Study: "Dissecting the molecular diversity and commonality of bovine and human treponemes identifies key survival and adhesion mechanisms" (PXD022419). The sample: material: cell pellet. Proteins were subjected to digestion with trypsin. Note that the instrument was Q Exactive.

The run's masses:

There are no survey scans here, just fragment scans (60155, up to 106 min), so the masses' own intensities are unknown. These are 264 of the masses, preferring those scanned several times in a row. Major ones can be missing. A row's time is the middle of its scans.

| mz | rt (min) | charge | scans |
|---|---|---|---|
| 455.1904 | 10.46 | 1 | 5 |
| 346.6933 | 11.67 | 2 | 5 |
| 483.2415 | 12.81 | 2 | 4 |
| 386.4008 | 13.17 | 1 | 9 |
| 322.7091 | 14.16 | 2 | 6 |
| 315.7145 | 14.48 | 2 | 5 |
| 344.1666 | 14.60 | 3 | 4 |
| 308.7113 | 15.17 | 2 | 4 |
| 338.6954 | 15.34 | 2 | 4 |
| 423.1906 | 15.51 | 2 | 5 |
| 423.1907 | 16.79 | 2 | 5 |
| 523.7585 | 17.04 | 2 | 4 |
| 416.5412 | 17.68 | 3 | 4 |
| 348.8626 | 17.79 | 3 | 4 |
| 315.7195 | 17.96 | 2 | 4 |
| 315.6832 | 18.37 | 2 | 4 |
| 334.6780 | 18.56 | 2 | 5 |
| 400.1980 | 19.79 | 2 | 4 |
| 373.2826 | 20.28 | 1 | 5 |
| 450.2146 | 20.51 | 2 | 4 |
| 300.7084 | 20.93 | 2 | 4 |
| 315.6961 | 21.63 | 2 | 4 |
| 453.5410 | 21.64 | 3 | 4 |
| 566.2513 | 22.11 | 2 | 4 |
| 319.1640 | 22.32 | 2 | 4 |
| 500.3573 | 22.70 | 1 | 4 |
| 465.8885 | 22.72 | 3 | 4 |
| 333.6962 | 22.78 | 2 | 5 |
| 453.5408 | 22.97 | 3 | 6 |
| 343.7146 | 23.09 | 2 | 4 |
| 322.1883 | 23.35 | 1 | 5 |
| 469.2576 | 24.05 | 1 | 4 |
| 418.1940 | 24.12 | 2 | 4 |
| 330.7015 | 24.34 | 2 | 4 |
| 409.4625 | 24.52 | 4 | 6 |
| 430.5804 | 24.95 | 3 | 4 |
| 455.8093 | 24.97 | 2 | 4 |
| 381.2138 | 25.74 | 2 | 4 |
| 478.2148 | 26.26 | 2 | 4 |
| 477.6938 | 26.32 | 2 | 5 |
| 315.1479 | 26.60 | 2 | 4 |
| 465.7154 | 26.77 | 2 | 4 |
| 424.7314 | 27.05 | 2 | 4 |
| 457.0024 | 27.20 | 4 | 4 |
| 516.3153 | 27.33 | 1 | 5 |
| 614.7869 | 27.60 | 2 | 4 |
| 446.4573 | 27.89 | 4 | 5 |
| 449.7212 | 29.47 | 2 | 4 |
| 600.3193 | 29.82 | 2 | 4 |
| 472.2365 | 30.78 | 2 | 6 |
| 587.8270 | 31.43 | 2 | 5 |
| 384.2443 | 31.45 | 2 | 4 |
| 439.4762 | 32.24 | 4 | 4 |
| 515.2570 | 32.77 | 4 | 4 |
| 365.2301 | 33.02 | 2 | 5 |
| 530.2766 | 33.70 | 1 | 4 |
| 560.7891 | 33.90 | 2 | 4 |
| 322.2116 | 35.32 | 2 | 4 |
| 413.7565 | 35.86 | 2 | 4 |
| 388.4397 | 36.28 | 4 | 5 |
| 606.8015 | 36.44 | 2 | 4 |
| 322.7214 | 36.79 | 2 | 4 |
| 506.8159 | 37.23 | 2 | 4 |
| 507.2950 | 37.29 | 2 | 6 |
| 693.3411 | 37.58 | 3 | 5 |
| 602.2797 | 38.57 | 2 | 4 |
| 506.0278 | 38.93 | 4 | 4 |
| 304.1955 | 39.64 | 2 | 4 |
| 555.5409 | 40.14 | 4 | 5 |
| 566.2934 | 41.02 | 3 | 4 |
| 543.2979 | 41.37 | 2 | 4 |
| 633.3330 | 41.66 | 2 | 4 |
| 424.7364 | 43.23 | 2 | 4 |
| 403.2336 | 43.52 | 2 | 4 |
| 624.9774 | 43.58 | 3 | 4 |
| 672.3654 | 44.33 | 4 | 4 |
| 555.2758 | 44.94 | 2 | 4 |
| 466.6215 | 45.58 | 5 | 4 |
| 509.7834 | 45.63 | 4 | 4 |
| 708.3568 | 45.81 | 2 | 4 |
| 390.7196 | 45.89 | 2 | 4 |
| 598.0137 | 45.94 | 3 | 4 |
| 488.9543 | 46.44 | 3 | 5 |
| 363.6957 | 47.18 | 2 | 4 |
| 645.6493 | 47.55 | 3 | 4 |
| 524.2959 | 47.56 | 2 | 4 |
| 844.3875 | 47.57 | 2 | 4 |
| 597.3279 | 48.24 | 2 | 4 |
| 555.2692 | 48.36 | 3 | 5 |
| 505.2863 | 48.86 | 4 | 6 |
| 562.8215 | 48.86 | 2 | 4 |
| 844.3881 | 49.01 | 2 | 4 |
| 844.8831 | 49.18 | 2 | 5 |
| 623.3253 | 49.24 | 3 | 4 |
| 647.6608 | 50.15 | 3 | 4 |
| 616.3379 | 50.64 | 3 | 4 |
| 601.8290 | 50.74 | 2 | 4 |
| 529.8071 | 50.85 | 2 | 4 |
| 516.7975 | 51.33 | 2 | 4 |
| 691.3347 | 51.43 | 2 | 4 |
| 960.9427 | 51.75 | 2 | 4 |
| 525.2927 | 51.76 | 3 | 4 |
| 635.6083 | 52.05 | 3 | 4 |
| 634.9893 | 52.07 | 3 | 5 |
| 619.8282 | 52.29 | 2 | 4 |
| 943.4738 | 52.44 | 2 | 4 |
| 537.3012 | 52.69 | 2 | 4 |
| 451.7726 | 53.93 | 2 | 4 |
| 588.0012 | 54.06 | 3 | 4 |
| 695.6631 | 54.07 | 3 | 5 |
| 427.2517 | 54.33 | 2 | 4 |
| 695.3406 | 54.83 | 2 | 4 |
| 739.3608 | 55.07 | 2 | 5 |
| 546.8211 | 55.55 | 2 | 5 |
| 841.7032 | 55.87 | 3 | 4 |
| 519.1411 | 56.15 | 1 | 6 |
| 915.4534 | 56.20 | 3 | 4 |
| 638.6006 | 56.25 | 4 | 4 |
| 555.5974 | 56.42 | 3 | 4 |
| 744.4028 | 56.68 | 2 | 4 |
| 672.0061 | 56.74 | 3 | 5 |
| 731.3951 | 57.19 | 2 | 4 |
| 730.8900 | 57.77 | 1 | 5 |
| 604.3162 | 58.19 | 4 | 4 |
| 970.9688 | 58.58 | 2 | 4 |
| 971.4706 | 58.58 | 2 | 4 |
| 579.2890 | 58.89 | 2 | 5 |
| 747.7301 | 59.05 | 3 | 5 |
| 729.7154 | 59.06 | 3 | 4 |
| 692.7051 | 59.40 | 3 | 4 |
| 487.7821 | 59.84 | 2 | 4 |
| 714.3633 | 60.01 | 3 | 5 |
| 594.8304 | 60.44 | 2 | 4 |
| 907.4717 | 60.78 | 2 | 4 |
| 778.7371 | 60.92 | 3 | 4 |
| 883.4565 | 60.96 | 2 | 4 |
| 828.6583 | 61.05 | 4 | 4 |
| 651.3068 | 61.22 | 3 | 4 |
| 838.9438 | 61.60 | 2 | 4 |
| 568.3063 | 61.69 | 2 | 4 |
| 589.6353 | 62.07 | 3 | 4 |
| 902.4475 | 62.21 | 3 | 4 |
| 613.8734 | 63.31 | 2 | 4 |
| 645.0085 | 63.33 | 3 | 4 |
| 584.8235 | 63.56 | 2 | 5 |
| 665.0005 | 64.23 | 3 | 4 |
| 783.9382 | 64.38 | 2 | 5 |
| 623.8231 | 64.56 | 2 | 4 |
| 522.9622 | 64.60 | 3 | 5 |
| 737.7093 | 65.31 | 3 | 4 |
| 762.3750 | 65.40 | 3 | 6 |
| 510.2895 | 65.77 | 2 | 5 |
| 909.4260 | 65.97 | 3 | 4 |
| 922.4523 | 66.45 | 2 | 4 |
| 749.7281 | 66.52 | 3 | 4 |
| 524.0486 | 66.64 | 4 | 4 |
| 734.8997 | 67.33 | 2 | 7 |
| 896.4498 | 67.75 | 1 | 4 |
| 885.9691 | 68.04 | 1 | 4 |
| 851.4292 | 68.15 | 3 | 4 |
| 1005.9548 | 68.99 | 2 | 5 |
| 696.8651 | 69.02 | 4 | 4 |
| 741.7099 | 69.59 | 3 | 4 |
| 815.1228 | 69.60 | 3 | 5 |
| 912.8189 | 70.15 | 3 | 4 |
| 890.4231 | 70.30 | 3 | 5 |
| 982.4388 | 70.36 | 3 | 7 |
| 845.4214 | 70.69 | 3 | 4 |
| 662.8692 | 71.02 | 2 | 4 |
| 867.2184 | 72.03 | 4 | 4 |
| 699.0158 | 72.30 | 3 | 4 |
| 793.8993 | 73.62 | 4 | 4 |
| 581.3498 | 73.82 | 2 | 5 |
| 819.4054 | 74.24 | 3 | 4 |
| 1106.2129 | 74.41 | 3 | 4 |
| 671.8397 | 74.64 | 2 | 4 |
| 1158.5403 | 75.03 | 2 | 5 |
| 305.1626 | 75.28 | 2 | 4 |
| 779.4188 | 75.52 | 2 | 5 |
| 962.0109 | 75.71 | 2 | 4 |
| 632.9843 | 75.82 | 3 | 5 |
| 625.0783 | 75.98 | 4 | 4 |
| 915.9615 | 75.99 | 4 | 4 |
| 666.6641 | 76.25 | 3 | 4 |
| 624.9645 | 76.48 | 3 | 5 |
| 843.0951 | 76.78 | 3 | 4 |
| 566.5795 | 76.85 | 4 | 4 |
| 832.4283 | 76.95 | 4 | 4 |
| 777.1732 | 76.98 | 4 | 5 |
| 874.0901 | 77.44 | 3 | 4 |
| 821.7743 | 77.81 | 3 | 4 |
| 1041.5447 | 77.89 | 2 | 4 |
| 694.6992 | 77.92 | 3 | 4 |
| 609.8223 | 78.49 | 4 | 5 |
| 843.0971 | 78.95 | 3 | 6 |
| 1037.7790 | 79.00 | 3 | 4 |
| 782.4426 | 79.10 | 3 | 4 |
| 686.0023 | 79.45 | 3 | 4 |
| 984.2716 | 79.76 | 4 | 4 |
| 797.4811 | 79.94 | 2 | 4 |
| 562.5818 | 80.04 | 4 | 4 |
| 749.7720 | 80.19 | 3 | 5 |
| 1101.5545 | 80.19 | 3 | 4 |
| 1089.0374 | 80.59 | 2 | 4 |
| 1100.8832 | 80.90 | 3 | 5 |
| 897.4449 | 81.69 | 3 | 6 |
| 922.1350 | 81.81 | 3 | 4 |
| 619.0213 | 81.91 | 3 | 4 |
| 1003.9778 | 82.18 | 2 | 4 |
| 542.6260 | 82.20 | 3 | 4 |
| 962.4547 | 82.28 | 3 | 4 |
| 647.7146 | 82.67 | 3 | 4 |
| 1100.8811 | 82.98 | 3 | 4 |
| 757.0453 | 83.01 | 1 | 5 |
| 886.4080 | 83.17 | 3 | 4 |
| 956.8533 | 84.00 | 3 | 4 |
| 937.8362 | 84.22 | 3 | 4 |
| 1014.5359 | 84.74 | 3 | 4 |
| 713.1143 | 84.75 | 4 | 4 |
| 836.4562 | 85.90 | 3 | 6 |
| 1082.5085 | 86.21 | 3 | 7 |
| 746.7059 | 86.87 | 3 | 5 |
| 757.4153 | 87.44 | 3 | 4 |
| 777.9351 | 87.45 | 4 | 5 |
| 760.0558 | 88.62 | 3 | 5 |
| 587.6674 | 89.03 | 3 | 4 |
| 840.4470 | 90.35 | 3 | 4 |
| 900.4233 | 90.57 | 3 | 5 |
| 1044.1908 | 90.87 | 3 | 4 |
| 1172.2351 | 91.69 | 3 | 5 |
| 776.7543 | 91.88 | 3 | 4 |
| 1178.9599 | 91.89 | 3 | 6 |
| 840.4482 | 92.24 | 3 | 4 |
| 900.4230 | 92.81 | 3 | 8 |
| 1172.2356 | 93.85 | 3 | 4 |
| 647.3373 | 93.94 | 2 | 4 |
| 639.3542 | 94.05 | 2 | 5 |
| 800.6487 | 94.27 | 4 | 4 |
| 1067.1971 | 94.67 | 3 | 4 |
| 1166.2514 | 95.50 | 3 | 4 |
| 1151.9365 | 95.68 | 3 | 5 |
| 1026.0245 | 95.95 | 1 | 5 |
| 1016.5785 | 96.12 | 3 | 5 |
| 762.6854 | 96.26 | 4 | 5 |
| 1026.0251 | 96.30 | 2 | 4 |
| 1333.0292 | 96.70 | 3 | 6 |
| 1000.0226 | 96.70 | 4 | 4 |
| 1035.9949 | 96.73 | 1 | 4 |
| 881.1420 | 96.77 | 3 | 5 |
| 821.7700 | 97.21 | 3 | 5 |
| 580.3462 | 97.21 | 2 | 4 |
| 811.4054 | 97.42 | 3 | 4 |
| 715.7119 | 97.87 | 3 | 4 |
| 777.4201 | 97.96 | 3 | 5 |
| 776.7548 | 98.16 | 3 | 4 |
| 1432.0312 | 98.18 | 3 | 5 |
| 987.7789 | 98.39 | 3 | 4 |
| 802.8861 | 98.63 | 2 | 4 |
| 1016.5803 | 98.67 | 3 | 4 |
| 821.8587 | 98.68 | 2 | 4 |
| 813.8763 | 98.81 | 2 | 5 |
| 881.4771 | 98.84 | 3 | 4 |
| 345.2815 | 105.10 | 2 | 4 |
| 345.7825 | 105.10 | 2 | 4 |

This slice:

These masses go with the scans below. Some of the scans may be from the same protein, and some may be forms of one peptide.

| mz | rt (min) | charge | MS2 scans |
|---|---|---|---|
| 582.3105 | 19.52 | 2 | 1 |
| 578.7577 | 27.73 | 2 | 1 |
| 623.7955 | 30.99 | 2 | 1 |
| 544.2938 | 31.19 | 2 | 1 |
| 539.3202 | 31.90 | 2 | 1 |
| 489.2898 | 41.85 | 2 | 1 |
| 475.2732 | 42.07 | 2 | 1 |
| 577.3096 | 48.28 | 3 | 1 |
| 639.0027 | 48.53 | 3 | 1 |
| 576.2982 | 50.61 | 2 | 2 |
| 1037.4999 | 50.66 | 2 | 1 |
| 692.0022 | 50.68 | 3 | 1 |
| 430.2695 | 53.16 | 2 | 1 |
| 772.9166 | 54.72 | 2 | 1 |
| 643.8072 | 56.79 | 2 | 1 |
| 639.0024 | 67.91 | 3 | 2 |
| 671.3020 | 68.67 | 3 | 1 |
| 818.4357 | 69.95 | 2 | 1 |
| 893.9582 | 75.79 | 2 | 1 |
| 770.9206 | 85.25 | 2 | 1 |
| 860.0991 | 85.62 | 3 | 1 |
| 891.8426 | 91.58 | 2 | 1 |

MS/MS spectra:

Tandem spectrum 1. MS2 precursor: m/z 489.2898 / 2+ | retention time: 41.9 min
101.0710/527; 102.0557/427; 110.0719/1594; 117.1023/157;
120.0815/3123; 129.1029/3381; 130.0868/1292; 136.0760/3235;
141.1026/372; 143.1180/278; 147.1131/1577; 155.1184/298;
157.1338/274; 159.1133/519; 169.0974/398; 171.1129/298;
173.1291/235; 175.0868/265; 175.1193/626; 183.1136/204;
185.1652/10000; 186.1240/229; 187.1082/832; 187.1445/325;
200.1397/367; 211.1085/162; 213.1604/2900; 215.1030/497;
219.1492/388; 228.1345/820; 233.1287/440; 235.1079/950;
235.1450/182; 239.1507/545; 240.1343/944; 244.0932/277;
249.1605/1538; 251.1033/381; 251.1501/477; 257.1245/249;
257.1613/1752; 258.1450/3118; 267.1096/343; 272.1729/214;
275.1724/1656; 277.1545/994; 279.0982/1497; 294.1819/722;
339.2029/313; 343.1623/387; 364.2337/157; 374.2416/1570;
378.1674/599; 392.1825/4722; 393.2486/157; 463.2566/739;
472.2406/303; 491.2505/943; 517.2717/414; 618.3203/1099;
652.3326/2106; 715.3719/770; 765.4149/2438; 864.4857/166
Candidate peptides: {"LVLYDVQK": 0.99}
Protein: Polysaccharide deacetylase (FUT82_07660, A0A0B7GVR5, Treponema phagedenis)
Matched peaks:
* 101.0710 = Imm-Q
* 129.1029 = y1-18
* 130.0868 = y1-17
* 136.0760 = Imm-Y
* 147.1131 = y1
* 185.1652 = a2
* 187.1082 = int(DV-28)
* 200.1397 = int(VQ-28)
* 213.1604 = b2
* 215.1030 = int(DV)
* 228.1345 = int(VQ)
* 249.1605 = int(LY-28)
* 251.1033 = int(YD-28)
* 257.1613 = y2-18
* 258.1450 = y2-17
* 275.1724 = y2
* 277.1545 = int(LY)
* 279.0982 = int(YD)
* 343.1623 = int(DVQ)
* 374.2416 = y3
* 378.1674 = int(YDV)
* 392.1825 = int(LYD)
* 472.2406 = y4-17
* 491.2505 = int(VLYD)
* 652.3326 = y5
* 765.4149 = y6
* 864.4857 = y7

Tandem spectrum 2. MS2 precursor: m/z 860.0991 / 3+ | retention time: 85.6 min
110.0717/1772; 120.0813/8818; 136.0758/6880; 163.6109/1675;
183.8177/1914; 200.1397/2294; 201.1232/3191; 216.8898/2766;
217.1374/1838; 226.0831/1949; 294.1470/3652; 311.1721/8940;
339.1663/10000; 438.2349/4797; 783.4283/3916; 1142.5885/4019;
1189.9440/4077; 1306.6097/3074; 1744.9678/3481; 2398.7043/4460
Candidate peptides: {"[Gln->pyro-Glu]-QNIVYTTVEEIYPFDSLHELGK": 0.60}
Protein: Cytidine deaminase (cdd, A0A0B7GU27, Treponema phagedenis), if the peptide is right
Matched peaks:
* 110.0717 = Imm-H
* 120.0813 = Imm-F
* 136.0758 = Imm-Y
* 201.1232 = int(TV)
* 226.0831 = b2
* 311.1721 = a3
* 339.1663 = b3
* 438.2349 = b4
* 783.4283 = y7
* 1142.5885 = y10

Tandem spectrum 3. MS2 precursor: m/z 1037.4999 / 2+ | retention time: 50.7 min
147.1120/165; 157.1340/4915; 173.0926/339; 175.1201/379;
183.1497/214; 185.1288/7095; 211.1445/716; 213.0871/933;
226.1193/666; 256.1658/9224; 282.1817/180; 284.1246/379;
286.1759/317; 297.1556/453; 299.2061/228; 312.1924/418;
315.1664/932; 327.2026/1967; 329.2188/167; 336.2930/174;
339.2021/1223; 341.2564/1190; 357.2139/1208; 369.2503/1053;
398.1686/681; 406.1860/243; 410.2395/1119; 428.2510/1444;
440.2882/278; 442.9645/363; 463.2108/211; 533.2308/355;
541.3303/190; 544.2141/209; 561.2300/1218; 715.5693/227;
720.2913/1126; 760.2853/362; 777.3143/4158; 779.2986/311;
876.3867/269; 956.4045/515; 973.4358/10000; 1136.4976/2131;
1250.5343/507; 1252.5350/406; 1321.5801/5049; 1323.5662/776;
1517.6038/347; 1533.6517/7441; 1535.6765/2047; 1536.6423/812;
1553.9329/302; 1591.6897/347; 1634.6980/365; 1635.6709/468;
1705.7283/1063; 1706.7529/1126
Candidate peptides: {"AIAIATPDANYPVGPC[Carbamidomethyl]GAC[Carbamidomethyl]R": 0.99}
Protein: Cytidine deaminase (cdd, A0A0B7GU27, Treponema phagedenis)
Matched peaks:
* 157.1340 = a2
* 173.0926 = int(AT)
* 175.1201 = y1
* 185.1288 = b2
* 213.0871 = int(PD)
* 256.1658 = b3
* 284.1246 = int(PDA)
* 286.1759 = int(IAT)
* 341.2564 = a4
* 357.2139 = int(AIAT)
* 369.2503 = b4
* 398.1686 = int(PDAN)
* 406.1860 = y3
* 440.2882 = b5
* 463.2108 = y4
* 541.3303 = b6
* 561.2300 = int(PDANY)
* 720.2913 = y6
* 760.2853 = y7-17
* 777.3143 = y7
* 876.3867 = y8
* 956.4045 = y9-17
* 973.4358 = y9
* 1136.4976 = y10
* 1250.5343 = y11
* 1321.5801 = y12
* 1533.6517 = y14
* 1634.6980 = y15
* 1705.7283 = y16

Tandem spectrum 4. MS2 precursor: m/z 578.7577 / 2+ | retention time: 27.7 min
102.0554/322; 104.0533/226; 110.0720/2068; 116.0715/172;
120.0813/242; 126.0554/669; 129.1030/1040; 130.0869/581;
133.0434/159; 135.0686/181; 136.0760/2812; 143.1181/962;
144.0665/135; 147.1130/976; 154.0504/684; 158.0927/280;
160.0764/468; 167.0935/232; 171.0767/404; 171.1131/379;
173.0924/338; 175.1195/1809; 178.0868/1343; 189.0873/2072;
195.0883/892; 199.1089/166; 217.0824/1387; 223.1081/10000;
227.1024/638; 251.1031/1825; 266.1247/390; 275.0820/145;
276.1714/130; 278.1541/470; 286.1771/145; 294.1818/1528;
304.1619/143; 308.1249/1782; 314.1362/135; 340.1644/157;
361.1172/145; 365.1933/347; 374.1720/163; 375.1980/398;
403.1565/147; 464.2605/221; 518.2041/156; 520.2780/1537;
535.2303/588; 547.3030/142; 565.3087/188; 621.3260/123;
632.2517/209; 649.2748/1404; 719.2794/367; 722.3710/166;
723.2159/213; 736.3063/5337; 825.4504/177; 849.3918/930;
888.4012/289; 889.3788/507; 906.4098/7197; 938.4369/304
Candidate peptides: {"SYGLSNC[Carbamidomethyl]AER": 0.99}
Protein: Cytidine deaminase (cdd, A0A0B7GU27, Treponema phagedenis)
Matched peaks:
* 102.0554 = Imm-E
* 133.0434 = Imm-C(cam)
* 136.0760 = Imm-Y
* 143.1181 = int(GL-28)
* 158.0927 = y1-17
* 171.1131 = int(GL)
* 175.1195 = y1
* 223.1081 = a2
* 251.1031 = b2
* 275.0820 = int(NC[Carbamidomethyl])
* 304.1619 = y2
* 308.1249 = b3
* 361.1172 = int(C[Carbamidomethyl]AE)
* 375.1980 = y3
* 518.2041 = y4-17
* 535.2303 = y4
* 632.2517 = y5-17
* 649.2748 = y5
* 719.2794 = y6-17
* 736.3063 = y6
* 849.3918 = y7
* 888.4012 = y8-18
* 889.3788 = y8-17
* 906.4098 = y8
Another precursor seems to contribute: HGAVVTVTDMK (2+), giving y1 147.1130, b2 195.0883, b3 266.1247, y2 278.1541, b4 365.1933, b5 464.2605, b6 565.3087

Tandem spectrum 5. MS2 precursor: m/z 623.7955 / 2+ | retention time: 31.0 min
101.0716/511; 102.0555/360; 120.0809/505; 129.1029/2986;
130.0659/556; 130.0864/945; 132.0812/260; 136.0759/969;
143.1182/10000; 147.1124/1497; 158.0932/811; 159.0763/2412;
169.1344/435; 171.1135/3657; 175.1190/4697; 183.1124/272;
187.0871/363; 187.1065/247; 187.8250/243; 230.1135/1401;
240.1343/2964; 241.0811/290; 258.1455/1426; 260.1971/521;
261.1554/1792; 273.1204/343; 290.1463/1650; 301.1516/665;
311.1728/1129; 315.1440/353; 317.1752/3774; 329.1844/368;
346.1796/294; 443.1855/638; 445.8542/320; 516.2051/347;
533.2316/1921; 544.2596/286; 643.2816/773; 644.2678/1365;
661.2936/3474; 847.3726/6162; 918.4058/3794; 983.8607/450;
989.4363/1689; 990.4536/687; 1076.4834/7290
Candidate peptides: {"AVSAAWQNEDR": 0.99}
Protein: Polysaccharide deacetylase (FUT82_07660, A0A0B7GVR5, Treponema phagedenis)
Matched peaks:
* 101.0716 = Imm-Q
* 102.0555 = Imm-E
* 143.1182 = a2
* 158.0932 = y1-17
* 159.0763 = int(SA)
* 171.1135 = b2
* 175.1190 = y1
* 187.1065 = int(VS)
* 230.1135 = int(SAA)
* 240.1343 = b3-18
* 258.1455 = b3
* 273.1204 = y2-17
* 290.1463 = y2
* 311.1728 = b4-18
* 315.1440 = int(WQ)
* 329.1844 = b4
* 516.2051 = y4-17
* 533.2316 = y4
* 643.2816 = y5-18
* 644.2678 = y5-17
* 661.2936 = y5
* 847.3726 = y6
* 918.4058 = y7
* 989.4363 = y8
* 1076.4834 = y9

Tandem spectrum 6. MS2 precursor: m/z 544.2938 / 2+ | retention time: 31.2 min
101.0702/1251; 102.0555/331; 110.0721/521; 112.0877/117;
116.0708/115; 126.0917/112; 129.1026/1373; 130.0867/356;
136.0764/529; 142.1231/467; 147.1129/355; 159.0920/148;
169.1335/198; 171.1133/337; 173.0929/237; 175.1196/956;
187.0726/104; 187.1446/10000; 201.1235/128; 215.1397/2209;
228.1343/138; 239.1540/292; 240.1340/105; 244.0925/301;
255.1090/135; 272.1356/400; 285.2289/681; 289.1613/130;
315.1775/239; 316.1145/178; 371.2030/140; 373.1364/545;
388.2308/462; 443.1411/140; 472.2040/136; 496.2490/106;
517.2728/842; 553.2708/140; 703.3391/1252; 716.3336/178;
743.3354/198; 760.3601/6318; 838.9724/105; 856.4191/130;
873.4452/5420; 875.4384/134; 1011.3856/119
Candidate peptides: {"TIIGGEEVNR": 0.99}
Protein: Glycosyltransferase (FUT82_00125, A0A0B7GTY2, Treponema phagedenis)
Matched peaks:
* 102.0555 = Imm-E
* 112.0877 = Imm-R-17
* 171.1133 = int(IG)
* 175.1196 = y1
* 187.0726 = int(GE)
* 187.1446 = a2
* 215.1397 = b2
* 228.1343 = int(IGG)
* 244.0925 = int(GGE)
* 272.1356 = y2-17
* 289.1613 = y2
* 316.1145 = int(GEE)
* 371.2030 = y3-17
* 373.1364 = int(GGEE)
* 388.2308 = y3
* 472.2040 = int(EEVN)
* 517.2728 = y4
* 703.3391 = y6
* 743.3354 = y7-17
* 760.3601 = y7
* 856.4191 = y8-17
* 873.4452 = y8

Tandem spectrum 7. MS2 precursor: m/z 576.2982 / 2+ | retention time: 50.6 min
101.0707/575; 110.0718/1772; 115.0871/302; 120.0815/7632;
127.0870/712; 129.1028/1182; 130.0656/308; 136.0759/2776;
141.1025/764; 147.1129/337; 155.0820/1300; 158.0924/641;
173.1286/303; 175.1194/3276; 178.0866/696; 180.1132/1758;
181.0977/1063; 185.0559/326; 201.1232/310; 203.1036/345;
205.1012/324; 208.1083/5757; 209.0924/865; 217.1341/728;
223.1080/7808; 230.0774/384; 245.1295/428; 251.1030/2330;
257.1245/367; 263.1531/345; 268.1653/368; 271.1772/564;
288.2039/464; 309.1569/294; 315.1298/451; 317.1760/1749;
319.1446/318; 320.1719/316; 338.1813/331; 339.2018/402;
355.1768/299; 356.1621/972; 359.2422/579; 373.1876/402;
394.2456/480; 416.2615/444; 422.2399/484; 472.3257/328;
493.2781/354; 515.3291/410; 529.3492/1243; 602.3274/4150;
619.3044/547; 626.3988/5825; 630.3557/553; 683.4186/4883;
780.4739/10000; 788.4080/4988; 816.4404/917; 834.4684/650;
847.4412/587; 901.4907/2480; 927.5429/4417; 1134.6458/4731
Candidate peptides: {"SYLWGEQIR": 0.99}
Protein: Glycosyltransferase (FUT82_00125, A0A0B7GTY2, Treponema phagedenis)
Matched peaks:
* 101.0707 = Imm-Q
* 136.0759 = Imm-Y
* 158.0924 = y1-17
* 175.1194 = y1
* 223.1080 = a2
* 251.1030 = b2
* 271.1772 = y2-17
* 288.2039 = y2
* 315.1298 = int(GEQ)
* 416.2615 = y3
* 602.3274 = y5
* 788.4080 = y6
* 901.4907 = y7
Another precursor seems to contribute: QPFPGPGLAIR (2+), giving y3 359.2422, b3 373.1876, y4 472.3257, y5 529.3492, y6 626.3988, y7 683.4186, y8 780.4739, y9 927.5429

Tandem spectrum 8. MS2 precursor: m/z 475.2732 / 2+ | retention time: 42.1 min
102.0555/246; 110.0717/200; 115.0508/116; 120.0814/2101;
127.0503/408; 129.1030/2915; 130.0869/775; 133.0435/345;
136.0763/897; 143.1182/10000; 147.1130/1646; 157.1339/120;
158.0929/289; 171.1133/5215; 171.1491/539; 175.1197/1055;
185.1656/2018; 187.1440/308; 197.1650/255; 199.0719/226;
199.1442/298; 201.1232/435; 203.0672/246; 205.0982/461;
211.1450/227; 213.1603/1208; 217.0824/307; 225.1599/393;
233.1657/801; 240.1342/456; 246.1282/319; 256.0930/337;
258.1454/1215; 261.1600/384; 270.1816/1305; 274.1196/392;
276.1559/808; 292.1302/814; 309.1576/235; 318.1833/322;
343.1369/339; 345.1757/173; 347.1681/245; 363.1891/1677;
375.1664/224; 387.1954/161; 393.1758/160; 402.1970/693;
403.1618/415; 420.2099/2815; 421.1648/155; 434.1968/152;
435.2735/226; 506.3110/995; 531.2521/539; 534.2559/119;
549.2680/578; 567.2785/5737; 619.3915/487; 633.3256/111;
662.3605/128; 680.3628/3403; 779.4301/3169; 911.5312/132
Candidate peptides: {"AVVLFGSEK": 0.99}
Protein: Cytidine deaminase (cdd, A0A0B7GU27, Treponema phagedenis)
Matched peaks:
* 102.0555 = Imm-E
* 120.0814 = Imm-F
* 129.1030 = y1-18
* 130.0869 = y1-17
* 143.1182 = a2
* 147.1130 = y1
* 171.1133 = b2
* 171.1491 = int(VV-28)
* 185.1656 = int(VL-28)
* 199.0719 = int(SE-18)
* 199.1442 = int(VV)
* 205.0982 = int(FG)
* 213.1603 = int(VL)
* 217.0824 = int(SE)
* 233.1657 = int(LF-28)
* 258.1454 = y2-18
* 261.1600 = int(LF)
* 270.1816 = b3
* 274.1196 = int(FGS-18)
* 276.1559 = y2
* 292.1302 = int(FGS)
* 318.1833 = int(LFG)
* 345.1757 = y3-18
* 363.1891 = y3
* 402.1970 = y4-18
* 420.2099 = y4
* 549.2680 = y5-18
* 567.2785 = y5
* 680.3628 = y6
* 779.4301 = y7

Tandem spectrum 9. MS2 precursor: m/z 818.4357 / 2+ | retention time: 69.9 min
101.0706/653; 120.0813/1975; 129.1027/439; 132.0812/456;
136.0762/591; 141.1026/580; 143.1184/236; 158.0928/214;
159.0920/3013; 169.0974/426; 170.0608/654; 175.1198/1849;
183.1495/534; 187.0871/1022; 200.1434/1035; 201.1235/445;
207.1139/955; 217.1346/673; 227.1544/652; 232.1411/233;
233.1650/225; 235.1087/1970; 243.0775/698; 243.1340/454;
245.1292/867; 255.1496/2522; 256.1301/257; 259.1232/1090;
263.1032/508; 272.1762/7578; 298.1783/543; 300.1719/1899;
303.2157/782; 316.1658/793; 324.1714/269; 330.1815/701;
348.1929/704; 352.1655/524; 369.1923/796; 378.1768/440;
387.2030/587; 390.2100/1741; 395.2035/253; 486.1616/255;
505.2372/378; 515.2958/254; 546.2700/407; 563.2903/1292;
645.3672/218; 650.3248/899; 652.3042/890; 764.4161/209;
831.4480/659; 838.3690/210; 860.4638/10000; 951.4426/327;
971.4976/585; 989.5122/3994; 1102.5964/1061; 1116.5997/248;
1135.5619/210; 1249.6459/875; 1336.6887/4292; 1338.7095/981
Candidate peptides: {"WISFIEPISPAYGR": 0.99}
Protein: Polysaccharide deacetylase (FUT82_07660, A0A0B7GVR5, Treponema phagedenis)
Matched peaks:
* 120.0813 = Imm-F
* 136.0762 = Imm-Y
* 141.1026 = int(PA-28)
* 158.0928 = y1-17
* 159.0920 = Imm-W
* 169.0974 = int(PA)
* 175.1198 = y1
* 201.1235 = int(IS)
* 207.1139 = int(SF-28)
* 232.1411 = y2
* 235.1087 = int(SF)
* 243.1340 = int(IE)
* 256.1301 = int(SPA)
* 272.1762 = a2
* 298.1783 = int(PIS)
* 300.1719 = b2
* 330.1815 = int(ISF-18)
* 348.1929 = int(ISF)
* 369.1923 = b3-18
* 378.1768 = y3-17
* 387.2030 = b3
* 395.2035 = y3
* 546.2700 = y5-17
* 563.2903 = y5
* 650.3248 = y6
* 860.4638 = y8
* 971.4976 = y9-18
* 989.5122 = y9
* 1102.5964 = y10
* 1249.6459 = y11
* 1336.6887 = y12

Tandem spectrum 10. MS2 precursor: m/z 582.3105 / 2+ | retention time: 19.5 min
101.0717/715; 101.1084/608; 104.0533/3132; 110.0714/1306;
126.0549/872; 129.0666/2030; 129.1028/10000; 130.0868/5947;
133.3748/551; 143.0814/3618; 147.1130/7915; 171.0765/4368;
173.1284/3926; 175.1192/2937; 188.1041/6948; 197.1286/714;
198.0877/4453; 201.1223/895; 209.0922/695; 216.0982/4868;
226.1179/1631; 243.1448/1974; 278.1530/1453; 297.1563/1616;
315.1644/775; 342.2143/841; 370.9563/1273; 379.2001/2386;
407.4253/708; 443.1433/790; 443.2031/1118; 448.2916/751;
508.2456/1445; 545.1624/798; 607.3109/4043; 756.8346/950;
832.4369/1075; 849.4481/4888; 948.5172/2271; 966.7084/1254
Candidate peptides: {"NTVNKVETMK": 0.99}
Protein: Mannitol dehydrogenase family protein (FUT82_00220, A0AAE6M5X3, Treponema phagedenis)
Matched peaks:
* 101.1084 = Imm-K
* 104.0533 = Imm-M
* 129.1028 = y1-18
* 130.0868 = y1-17
* 147.1130 = y1
* 173.1284 = int(TV-28)
* 188.1041 = a2
* 198.0877 = b2-18
* 201.1223 = int(TV)
* 216.0982 = b2
* 243.1448 = int(NK)
* 278.1530 = y2
* 297.1563 = b3-18
* 315.1644 = b3
* 342.2143 = int(VNK)
* 379.2001 = y3
* 508.2456 = y4
* 607.3109 = y5
* 849.4481 = y7
* 948.5172 = y8

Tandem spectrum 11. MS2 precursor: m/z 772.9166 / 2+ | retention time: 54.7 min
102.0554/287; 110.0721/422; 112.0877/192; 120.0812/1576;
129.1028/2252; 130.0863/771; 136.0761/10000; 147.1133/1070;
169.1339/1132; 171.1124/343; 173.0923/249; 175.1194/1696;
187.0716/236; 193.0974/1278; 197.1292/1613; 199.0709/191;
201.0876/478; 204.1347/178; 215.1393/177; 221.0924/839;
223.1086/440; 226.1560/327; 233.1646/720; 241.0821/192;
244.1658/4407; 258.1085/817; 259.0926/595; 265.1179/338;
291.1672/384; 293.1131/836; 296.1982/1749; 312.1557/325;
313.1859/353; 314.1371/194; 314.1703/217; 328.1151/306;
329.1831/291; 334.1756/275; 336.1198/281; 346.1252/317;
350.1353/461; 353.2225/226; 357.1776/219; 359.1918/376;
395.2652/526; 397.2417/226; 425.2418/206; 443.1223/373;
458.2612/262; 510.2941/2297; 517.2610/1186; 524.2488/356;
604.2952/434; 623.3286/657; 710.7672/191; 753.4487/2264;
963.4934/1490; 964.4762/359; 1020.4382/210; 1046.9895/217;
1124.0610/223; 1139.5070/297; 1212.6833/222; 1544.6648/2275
Candidate peptides: {"IGYEESLPVVVDPK": 0.99}
Protein: Mannitol dehydrogenase family protein (FUT82_00220, A0AAE6M5X3, Treponema phagedenis)
Matched peaks:
* 102.0554 = Imm-E
* 129.1028 = y1-18
* 130.0863 = y1-17
* 136.0761 = Imm-Y
* 147.1133 = y1
* 171.1124 = b2
* 226.1560 = y2-18
* 244.1658 = y2
* 296.1982 = int(PVV)
* 312.1557 = int(VDP)
* 314.1703 = int(VVD)
* 328.1151 = int(EES-18)
* 334.1756 = b3
* 346.1252 = int(EES)
* 350.1353 = int(GYE)
* 359.1918 = y3
* 395.2652 = int(PVVV)
* 397.2417 = int(SLPV)
* 458.2612 = y4
* 510.2941 = int(PVVVD)
* 753.4487 = y7
Another precursor seems to contribute: AEGVLLPYVSPESGK (2+), giving b2 201.0876, y2 204.1347, b3 258.1085, y3 291.1672, b4 357.1776, y5 517.2610, y6 604.2952

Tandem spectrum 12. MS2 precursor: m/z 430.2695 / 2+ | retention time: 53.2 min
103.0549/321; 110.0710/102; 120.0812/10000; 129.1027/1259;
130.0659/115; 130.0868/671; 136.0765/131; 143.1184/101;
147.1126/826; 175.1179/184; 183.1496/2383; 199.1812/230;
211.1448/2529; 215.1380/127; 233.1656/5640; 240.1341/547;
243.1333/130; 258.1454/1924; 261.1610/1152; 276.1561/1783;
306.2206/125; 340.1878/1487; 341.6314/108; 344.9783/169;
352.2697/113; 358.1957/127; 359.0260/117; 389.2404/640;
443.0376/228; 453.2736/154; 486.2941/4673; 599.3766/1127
Candidate peptides: {"FIIPLEK": 0.99}
Protein: Glycosyltransferase (FUT82_00125, A0A0B7GTY2, Treponema phagedenis)
Matched peaks:
* 120.0812 = Imm-F
* 129.1027 = y1-18
* 130.0868 = y1-17
* 147.1126 = y1
* 183.1496 = int(IP-28)
* 211.1448 = int(IP)
* 215.1380 = int(LE-28)
* 233.1656 = a2
* 243.1333 = int(LE)
* 258.1454 = y2-18
* 261.1610 = b2
* 276.1561 = y2
* 340.1878 = int(PLE)
* 389.2404 = y3
* 453.2736 = int(IPLE)
* 486.2941 = y4
* 599.3766 = y5

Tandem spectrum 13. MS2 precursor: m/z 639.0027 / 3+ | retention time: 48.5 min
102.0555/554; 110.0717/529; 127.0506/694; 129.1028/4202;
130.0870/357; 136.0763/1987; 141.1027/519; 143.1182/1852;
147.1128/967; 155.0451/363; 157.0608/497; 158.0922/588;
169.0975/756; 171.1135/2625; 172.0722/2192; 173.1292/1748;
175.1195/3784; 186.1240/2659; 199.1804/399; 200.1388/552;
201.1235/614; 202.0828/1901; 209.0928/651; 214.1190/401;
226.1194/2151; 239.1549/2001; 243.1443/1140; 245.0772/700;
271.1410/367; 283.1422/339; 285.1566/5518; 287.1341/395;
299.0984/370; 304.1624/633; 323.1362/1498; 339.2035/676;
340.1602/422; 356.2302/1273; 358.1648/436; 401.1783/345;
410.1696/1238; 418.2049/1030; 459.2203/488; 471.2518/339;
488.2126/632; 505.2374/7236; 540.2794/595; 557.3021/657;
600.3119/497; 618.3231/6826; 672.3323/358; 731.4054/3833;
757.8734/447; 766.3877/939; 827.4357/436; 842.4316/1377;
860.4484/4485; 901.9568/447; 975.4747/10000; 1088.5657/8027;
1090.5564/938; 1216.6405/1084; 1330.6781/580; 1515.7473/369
Candidate peptides: {"LGNVSNNKLDELLSNER": 0.99}
Protein: Mannitol dehydrogenase family protein (FUT82_00220, A0AAE6M5X3, Treponema phagedenis)
Matched peaks:
* 102.0555 = Imm-E
* 143.1182 = a2
* 158.0922 = y1-17
* 171.1135 = b2
* 172.0722 = int(GN)
* 173.1292 = int(LS-28)
* 175.1195 = y1
* 186.1240 = int(NV-28)
* 201.1235 = int(LS)
* 202.0828 = int(SN)
* 214.1190 = int(NV)
* 243.1443 = int(NK)
* 245.0772 = int(DE)
* 271.1410 = int(GNV)
* 285.1566 = b3
* 287.1341 = y2-17
* 304.1624 = y2
* 356.2302 = int(NKL)
* 401.1783 = y3-17
* 418.2049 = y3
* 471.2518 = b5
* 488.2126 = y4-17
* 505.2374 = y4
* 600.3119 = y5-18
* 618.3231 = y5
* 731.4054 = y6
* 757.8734 = y13-17(2+)
* 766.3877 = y13(2+)
* 827.4357 = b8
* 842.4316 = y7-18
* 860.4484 = y7
* 975.4747 = y8
* 1088.5657 = y9
* 1216.6405 = y10
* 1330.6781 = y11

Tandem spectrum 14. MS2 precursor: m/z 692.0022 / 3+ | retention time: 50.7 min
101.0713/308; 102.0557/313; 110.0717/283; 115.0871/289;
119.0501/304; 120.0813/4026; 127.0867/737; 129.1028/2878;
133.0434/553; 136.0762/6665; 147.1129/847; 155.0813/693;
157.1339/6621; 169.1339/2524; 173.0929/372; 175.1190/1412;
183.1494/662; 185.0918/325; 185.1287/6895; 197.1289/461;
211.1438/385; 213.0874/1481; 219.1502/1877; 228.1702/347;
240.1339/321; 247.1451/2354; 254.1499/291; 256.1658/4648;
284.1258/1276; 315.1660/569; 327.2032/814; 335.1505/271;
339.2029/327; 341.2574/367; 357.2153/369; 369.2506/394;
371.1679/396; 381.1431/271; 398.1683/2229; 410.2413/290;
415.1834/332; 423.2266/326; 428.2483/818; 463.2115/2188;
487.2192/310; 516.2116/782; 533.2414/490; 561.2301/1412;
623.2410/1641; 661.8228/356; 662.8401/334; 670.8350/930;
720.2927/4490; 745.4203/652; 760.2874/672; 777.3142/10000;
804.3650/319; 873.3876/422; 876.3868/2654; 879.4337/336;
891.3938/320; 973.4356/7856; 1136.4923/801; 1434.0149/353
Same neutral mass as scan 3, at another charge and at about the same time. The peaks in common include scan 3's b4, y1, y4, y6, y7, y8, y9 and y10.
Candidate peptides: {"AIAIATPDANYPVGPC[Carbamidomethyl]GAC[Carbamidomethyl]R": 0.99}
Protein: Cytidine deaminase (cdd, A0A0B7GU27, Treponema phagedenis)
Matched peaks:
* 127.0867 = int(GP-28)
* 133.0434 = Imm-C(cam)
* 136.0762 = Imm-Y
* 155.0813 = int(GP)
* 157.1339 = a2
* 169.1339 = int(PV-28)
* 173.0929 = int(AT)
* 175.1190 = y1
* 185.0918 = int(PD-28)
* 185.1287 = b2
* 197.1289 = int(PV)
* 213.0874 = int(PD)
* 228.1702 = a3
* 254.1499 = int(PVG)
* 256.1658 = b3
* 284.1258 = int(PDA)
* 335.1505 = y2
* 341.2574 = a4
* 357.2153 = int(AIAT)
* 369.2506 = b4
* 398.1683 = int(PDAN)
* 463.2115 = y4
* 487.2192 = y9(2+)
* 561.2301 = int(PDANY)
* 623.2410 = y5
* 720.2927 = y6
* 760.2874 = y7-17
* 777.3142 = y7
* 876.3868 = y8
* 973.4356 = y9
* 1136.4923 = y10

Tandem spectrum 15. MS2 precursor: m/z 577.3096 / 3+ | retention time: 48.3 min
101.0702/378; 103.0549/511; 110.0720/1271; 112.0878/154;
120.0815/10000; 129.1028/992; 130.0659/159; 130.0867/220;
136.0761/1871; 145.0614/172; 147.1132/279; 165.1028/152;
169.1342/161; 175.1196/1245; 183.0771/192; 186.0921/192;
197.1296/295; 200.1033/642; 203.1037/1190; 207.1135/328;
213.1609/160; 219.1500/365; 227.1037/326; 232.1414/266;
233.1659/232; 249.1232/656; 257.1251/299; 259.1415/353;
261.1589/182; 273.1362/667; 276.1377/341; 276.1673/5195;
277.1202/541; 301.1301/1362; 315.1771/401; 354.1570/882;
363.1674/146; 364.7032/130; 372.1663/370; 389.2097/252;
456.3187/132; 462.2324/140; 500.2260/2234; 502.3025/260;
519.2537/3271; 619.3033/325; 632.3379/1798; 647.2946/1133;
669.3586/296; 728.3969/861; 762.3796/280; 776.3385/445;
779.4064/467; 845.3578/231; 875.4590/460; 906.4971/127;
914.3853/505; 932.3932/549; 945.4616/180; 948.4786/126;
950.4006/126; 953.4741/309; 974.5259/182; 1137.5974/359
Candidate peptides: {"KDQTPVIGYPELVDR": 0.90}
Protein: CpXC domain-containing protein (FUT82_12245, A0A0B7GRJ7, Treponema phagedenis)
Matched peaks:
* 101.0702 = Imm-Q
* 112.0878 = Imm-R-17
* 136.0761 = Imm-Y
* 175.1196 = y1
* 227.1037 = b2-17
* 364.7032 = y6(2+)
* 389.2097 = y3
* 502.3025 = y4
* 669.3586 = b6
* 728.3969 = y6
* 948.4786 = y8
Another precursor seems to contribute: HYAQFESSFLGADTR (3+), giving y2 276.1673, b2 301.1301, b3 372.1663, y4 462.2324, b4 500.2260, y5 519.2537, y6 632.3379, b5 647.2946, b6 776.3385, y7 779.4064, b8 950.4006, y9 953.4741

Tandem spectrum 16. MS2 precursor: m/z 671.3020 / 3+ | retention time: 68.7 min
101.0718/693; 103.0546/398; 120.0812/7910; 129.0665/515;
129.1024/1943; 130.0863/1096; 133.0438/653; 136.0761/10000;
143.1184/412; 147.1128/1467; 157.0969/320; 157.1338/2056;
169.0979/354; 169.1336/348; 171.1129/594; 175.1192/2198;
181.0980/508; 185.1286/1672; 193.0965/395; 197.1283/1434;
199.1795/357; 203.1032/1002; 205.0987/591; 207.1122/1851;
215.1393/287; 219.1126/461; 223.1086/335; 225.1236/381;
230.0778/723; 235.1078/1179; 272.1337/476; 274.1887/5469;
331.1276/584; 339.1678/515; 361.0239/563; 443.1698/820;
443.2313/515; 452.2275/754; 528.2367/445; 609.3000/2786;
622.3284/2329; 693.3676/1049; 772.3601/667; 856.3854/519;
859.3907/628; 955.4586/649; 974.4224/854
Candidate peptides: {"DNTPTMYAYDFAGIYNR": 0.90}
Protein: Glycosyltransferase (FUT82_00125, A0A0B7GTY2, Treponema phagedenis)
Matched peaks:
* 101.0718 = int(AG-28)
* 120.0812 = Imm-F
* 129.0665 = int(AG)
* 136.0761 = Imm-Y
* 143.1184 = int(GI-28)
* 171.1129 = int(GI)
* 175.1192 = y1
* 207.1122 = int(YA-28)
* 219.1126 = int(FA)
* 230.0778 = b2
* 235.1078 = int(YA)
* 272.1337 = y2-17
* 331.1276 = b3
* 452.2275 = y3
* 622.3284 = y5
* 693.3676 = y6
* 955.4586 = y8

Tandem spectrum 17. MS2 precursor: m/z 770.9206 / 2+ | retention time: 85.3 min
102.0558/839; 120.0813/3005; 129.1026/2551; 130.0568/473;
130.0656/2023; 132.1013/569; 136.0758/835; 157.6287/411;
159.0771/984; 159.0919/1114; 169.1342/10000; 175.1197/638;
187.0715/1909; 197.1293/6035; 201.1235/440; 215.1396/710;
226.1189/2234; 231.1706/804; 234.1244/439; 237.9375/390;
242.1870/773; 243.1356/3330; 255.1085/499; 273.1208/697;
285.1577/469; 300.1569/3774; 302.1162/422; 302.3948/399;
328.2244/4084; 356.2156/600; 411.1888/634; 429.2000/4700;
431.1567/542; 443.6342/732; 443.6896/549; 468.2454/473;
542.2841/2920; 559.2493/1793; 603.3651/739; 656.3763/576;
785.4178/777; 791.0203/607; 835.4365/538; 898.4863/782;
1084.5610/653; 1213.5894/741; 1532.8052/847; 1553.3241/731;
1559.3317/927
Candidate peptides: {"DAIELIKDWEPVL": 0.99}
Protein: Glycosyltransferase (FUT82_00125, A0A0B7GTY2, Treponema phagedenis)
Matched peaks:
* 102.0558 = Imm-E
* 132.1013 = y1
* 159.0771 = a2
* 159.0919 = Imm-W
* 187.0715 = b2
* 231.1706 = y2
* 300.1569 = b3
* 328.2244 = y3
* 356.2156 = int(IEL)
* 411.1888 = b4-18
* 429.2000 = b4
* 431.1567 = int(DWE)
* 542.2841 = b5
* 559.2493 = int(KDWE)
* 898.4863 = b8
* 1084.5610 = b9
* 1213.5894 = b10

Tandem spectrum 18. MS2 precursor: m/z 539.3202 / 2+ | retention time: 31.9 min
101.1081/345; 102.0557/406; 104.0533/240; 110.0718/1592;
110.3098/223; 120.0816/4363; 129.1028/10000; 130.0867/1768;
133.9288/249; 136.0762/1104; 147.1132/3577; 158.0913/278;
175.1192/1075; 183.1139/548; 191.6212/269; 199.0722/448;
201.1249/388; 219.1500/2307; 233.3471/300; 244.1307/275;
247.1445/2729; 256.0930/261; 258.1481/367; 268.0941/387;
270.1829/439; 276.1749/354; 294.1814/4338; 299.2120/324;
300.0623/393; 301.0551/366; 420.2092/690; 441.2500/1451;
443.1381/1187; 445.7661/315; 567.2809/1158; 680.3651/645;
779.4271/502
Against scan 8, the neutral mass is about 128.09 Da heavier. Recurring here: that scan's y1, y4, y5, y6 and y7. Shifted by that mass: scan 8's b2 to 299.2120 (b3 here).
Candidate peptides: {"KAVVLFGSEK": 0.90}
Protein: Cytidine deaminase (cdd, A0A0B7GU27, Treponema phagedenis)
Matched peaks:
* 101.1081 = a1
* 102.0557 = Imm-E
* 120.0816 = Imm-F
* 129.1028 = y1-18
* 130.0867 = y1-17
* 147.1132 = y1
* 183.1139 = b2-17
* 258.1481 = y2-18
* 270.1829 = int(AVV)
* 299.2120 = b3
* 420.2092 = y4
* 567.2809 = y5
* 680.3651 = y6
* 779.4271 = y7

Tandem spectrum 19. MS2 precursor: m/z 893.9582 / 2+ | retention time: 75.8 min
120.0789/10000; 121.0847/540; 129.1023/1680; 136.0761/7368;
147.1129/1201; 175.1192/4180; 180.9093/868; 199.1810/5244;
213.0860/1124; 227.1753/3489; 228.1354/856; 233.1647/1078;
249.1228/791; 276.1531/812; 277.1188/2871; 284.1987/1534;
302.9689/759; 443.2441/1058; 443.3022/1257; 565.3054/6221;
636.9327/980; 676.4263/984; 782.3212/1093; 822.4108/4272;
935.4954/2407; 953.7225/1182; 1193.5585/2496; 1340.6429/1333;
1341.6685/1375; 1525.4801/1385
Candidate peptides: {"ILGYFEELAADYGAVR": 0.99}
Protein: Mannitol dehydrogenase family protein (FUT82_00220, A0AAE6M5X3, Treponema phagedenis)
Matched peaks:
* 120.0789 = Imm-F
* 136.0761 = Imm-Y
* 175.1192 = y1
* 199.1810 = a2
* 227.1753 = b2
* 228.1354 = int(GAV)
* 249.1228 = int(FE-28)
* 277.1188 = int(FE)
* 284.1987 = b3
* 565.3054 = y5
* 822.4108 = y8
* 935.4954 = y9
* 1340.6429 = y12

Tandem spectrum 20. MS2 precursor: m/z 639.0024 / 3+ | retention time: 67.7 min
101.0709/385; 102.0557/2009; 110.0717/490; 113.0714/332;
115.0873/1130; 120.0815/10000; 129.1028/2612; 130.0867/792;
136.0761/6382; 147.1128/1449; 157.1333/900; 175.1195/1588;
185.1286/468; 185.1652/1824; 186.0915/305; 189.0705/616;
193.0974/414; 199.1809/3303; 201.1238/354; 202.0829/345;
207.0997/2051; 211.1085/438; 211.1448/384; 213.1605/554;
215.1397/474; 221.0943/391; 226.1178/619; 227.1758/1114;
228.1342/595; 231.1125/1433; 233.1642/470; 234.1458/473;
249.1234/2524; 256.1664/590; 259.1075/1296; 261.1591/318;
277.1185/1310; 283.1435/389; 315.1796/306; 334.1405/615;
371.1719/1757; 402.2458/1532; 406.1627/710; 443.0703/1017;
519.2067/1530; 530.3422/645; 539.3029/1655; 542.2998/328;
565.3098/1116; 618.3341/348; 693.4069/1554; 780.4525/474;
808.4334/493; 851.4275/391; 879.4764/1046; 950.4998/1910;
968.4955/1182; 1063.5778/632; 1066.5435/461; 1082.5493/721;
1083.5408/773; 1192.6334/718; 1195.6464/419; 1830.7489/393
Candidate peptides: {"ILGYFEELAADYGAVRK": 0.90}
Protein: Mannitol dehydrogenase family protein (FUT82_00220, A0AAE6M5X3, Treponema phagedenis)
Matched peaks:
* 102.0557 = Imm-E
* 120.0815 = Imm-F
* 129.1028 = y1-18
* 130.0867 = y1-17
* 136.0761 = Imm-Y
* 147.1128 = y1
* 157.1333 = int(LA-28)
* 185.1286 = int(LA)
* 193.0974 = int(GY-28)
* 199.1809 = a2
* 221.0943 = int(GY)
* 227.1758 = b2
* 228.1342 = int(GAV)
* 256.1664 = int(LAA)
* 406.1627 = int(FEE)
* 530.3422 = y5
* 693.4069 = y6
* 808.4334 = y7
* 879.4764 = y8
* 950.4998 = y9
* 1192.6334 = y11
Another precursor seems to contribute: EFGMAAIINGMQLHGGLR (3+), giving y1 175.1195, b2 277.1185, b3 334.1405, y4 402.2458, y5 539.3029, y7 780.4525, y10 1082.5493, y11 1195.6464

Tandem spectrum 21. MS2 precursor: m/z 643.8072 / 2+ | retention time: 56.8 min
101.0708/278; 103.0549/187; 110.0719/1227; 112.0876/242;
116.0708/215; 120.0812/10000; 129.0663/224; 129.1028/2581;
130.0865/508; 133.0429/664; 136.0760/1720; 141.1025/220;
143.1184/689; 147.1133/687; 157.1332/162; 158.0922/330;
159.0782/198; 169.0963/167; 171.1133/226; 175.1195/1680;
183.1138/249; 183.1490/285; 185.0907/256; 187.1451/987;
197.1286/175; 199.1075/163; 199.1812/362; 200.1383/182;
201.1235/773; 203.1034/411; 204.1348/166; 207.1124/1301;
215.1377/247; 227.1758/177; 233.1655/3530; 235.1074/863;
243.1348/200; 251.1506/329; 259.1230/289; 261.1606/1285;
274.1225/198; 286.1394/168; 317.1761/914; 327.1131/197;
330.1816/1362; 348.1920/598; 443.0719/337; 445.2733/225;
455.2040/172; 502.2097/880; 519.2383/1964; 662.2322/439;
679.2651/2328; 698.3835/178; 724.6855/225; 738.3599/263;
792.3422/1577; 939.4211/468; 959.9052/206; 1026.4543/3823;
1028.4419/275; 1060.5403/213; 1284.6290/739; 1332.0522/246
Candidate peptides: {"FLSFIC[Carbamidomethyl]PSC[Carbamidomethyl]R": 0.99}
Protein: CpXC domain-containing protein (FUT82_12245, A0A0B7GRJ7, Treponema phagedenis)
Matched peaks:
* 112.0876 = Imm-R-17
* 120.0812 = Imm-F
* 133.0429 = Imm-C(cam)
* 158.0922 = y1-17
* 175.1195 = y1
* 183.1138 = int(LS-18)
* 185.0907 = int(PS)
* 201.1235 = int(LS)
* 207.1124 = int(SF-28)
* 233.1655 = a2
* 235.1074 = int(SF)
* 261.1606 = b2
* 274.1225 = int(IC[Carbamidomethyl])
* 330.1816 = b3-18
* 348.1920 = b3
* 502.2097 = y4-17
* 519.2383 = y4
* 662.2322 = y5-17
* 679.2651 = y5
* 792.3422 = y6
* 939.4211 = y7
* 1026.4543 = y8

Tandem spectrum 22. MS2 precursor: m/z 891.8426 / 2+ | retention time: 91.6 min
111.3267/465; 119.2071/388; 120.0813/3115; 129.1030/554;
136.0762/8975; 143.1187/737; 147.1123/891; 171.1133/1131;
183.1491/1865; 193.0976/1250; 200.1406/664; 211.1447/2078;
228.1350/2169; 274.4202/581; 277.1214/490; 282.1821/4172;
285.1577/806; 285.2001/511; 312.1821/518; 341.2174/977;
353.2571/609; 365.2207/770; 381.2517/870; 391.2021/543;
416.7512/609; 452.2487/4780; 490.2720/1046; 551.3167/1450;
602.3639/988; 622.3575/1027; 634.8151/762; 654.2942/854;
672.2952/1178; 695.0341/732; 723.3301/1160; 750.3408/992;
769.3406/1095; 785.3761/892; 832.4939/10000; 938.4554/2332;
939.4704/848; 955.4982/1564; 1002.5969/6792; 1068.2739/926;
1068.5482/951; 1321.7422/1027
Candidate peptides: no peptide assigned
Some peaks fit a peptide that may have been co-isolated: INSNNELIGIIGLGYVGLPLAVSFAK (3+), giving y1 147.1123, b2 228.1350, y3 365.2207, y4 452.2487, y5 551.3167, y6 622.3575, b6 672.2952, b7 785.3761, y8 832.4939, y10 1002.5969

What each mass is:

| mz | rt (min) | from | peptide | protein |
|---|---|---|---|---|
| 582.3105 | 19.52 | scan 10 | NTVNKVETMK | Mannitol dehydrogenase family protein (A0AAE6M5X3) |
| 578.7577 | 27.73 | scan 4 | SYGLSNC[Carbamidomethyl]AER | cdd |
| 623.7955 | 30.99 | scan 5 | AVSAAWQNEDR | Polysaccharide deacetylase (A0A0B7GVR5) |
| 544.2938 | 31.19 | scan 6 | TIIGGEEVNR | Glycosyltransferase (A0A0B7GTY2) |
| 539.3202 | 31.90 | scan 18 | KAVVLFGSEK | cdd |
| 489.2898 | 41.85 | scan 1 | LVLYDVQK | Polysaccharide deacetylase (A0A0B7GVR5) |
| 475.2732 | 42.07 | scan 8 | AVVLFGSEK | cdd |
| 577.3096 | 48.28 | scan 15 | KDQTPVIGYPELVDR | CpXC domain-containing protein (A0A0B7GRJ7) |
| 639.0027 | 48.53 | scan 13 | LGNVSNNKLDELLSNER | Mannitol dehydrogenase family protein (A0AAE6M5X3) |
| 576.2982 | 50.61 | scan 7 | SYLWGEQIR | Glycosyltransferase (A0A0B7GTY2) |
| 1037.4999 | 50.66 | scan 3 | AIAIATPDANYPVGPC[Carbamidomethyl]GAC[Carbamidomethyl]R | cdd |
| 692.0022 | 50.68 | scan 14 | AIAIATPDANYPVGPC[Carbamidomethyl]GAC[Carbamidomethyl]R | cdd |
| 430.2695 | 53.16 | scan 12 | FIIPLEK | Glycosyltransferase (A0A0B7GTY2) |
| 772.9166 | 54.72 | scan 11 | IGYEESLPVVVDPK | Mannitol dehydrogenase family protein (A0AAE6M5X3) |
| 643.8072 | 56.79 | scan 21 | FLSFIC[Carbamidomethyl]PSC[Carbamidomethyl]R | CpXC domain-containing protein (A0A0B7GRJ7) |
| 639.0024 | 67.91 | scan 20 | ILGYFEELAADYGAVRK | Mannitol dehydrogenase family protein (A0AAE6M5X3) |
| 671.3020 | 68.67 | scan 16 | DNTPTMYAYDFAGIYNR | Glycosyltransferase (A0A0B7GTY2) |
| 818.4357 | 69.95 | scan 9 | WISFIEPISPAYGR | Polysaccharide deacetylase (A0A0B7GVR5) |
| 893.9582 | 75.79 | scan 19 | ILGYFEELAADYGAVR | Mannitol dehydrogenase family protein (A0AAE6M5X3) |
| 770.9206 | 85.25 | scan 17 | DAIELIKDWEPVL | Glycosyltransferase (A0A0B7GTY2) |
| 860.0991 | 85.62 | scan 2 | [Gln->pyro-Glu]-QNIVYTTVEEIYPFDSLHELGK (uncertain) | cdd, if the peptide is right |
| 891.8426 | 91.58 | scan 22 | unlabelled | - |

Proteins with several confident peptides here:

- Scans 1, 5 and 9: 3 peptides of Polysaccharide deacetylase (FUT82_07660, A0A0B7GVR5, Treponema phagedenis). These scans cover residues 133-154 and 406-416 of its 768 residues.
- Scans 3, 4, 8, 14 and 18: 4 peptides of Cytidine deaminase (cdd, A0A0B7GU27, Treponema phagedenis). These scans cover residues 51-60, 76-95 and 105-114 of its 138 residues. Scan 2 may belong here too.
- Scans 6, 7, 12, 16 and 17: 5 peptides of Glycosyltransferase (FUT82_00125, A0A0B7GTY2, Treponema phagedenis). These scans cover residues 27-36, 92-98, 182-198, 225-233 and 316-328 of its 328 residues.
- Scans 10, 11, 13, 19 and 20: 5 peptides of Mannitol dehydrogenase family protein (FUT82_00220, A0AAE6M5X3, Treponema phagedenis). These scans cover residues 310-319, 359-372, 474-490 and 505-521 of its 528 residues.
- Scans 15 and 21: 2 peptides of CpXC domain-containing protein (FUT82_12245, A0A0B7GRJ7, Treponema phagedenis). These scans cover residues 36-45 and 101-115 of its 215 residues.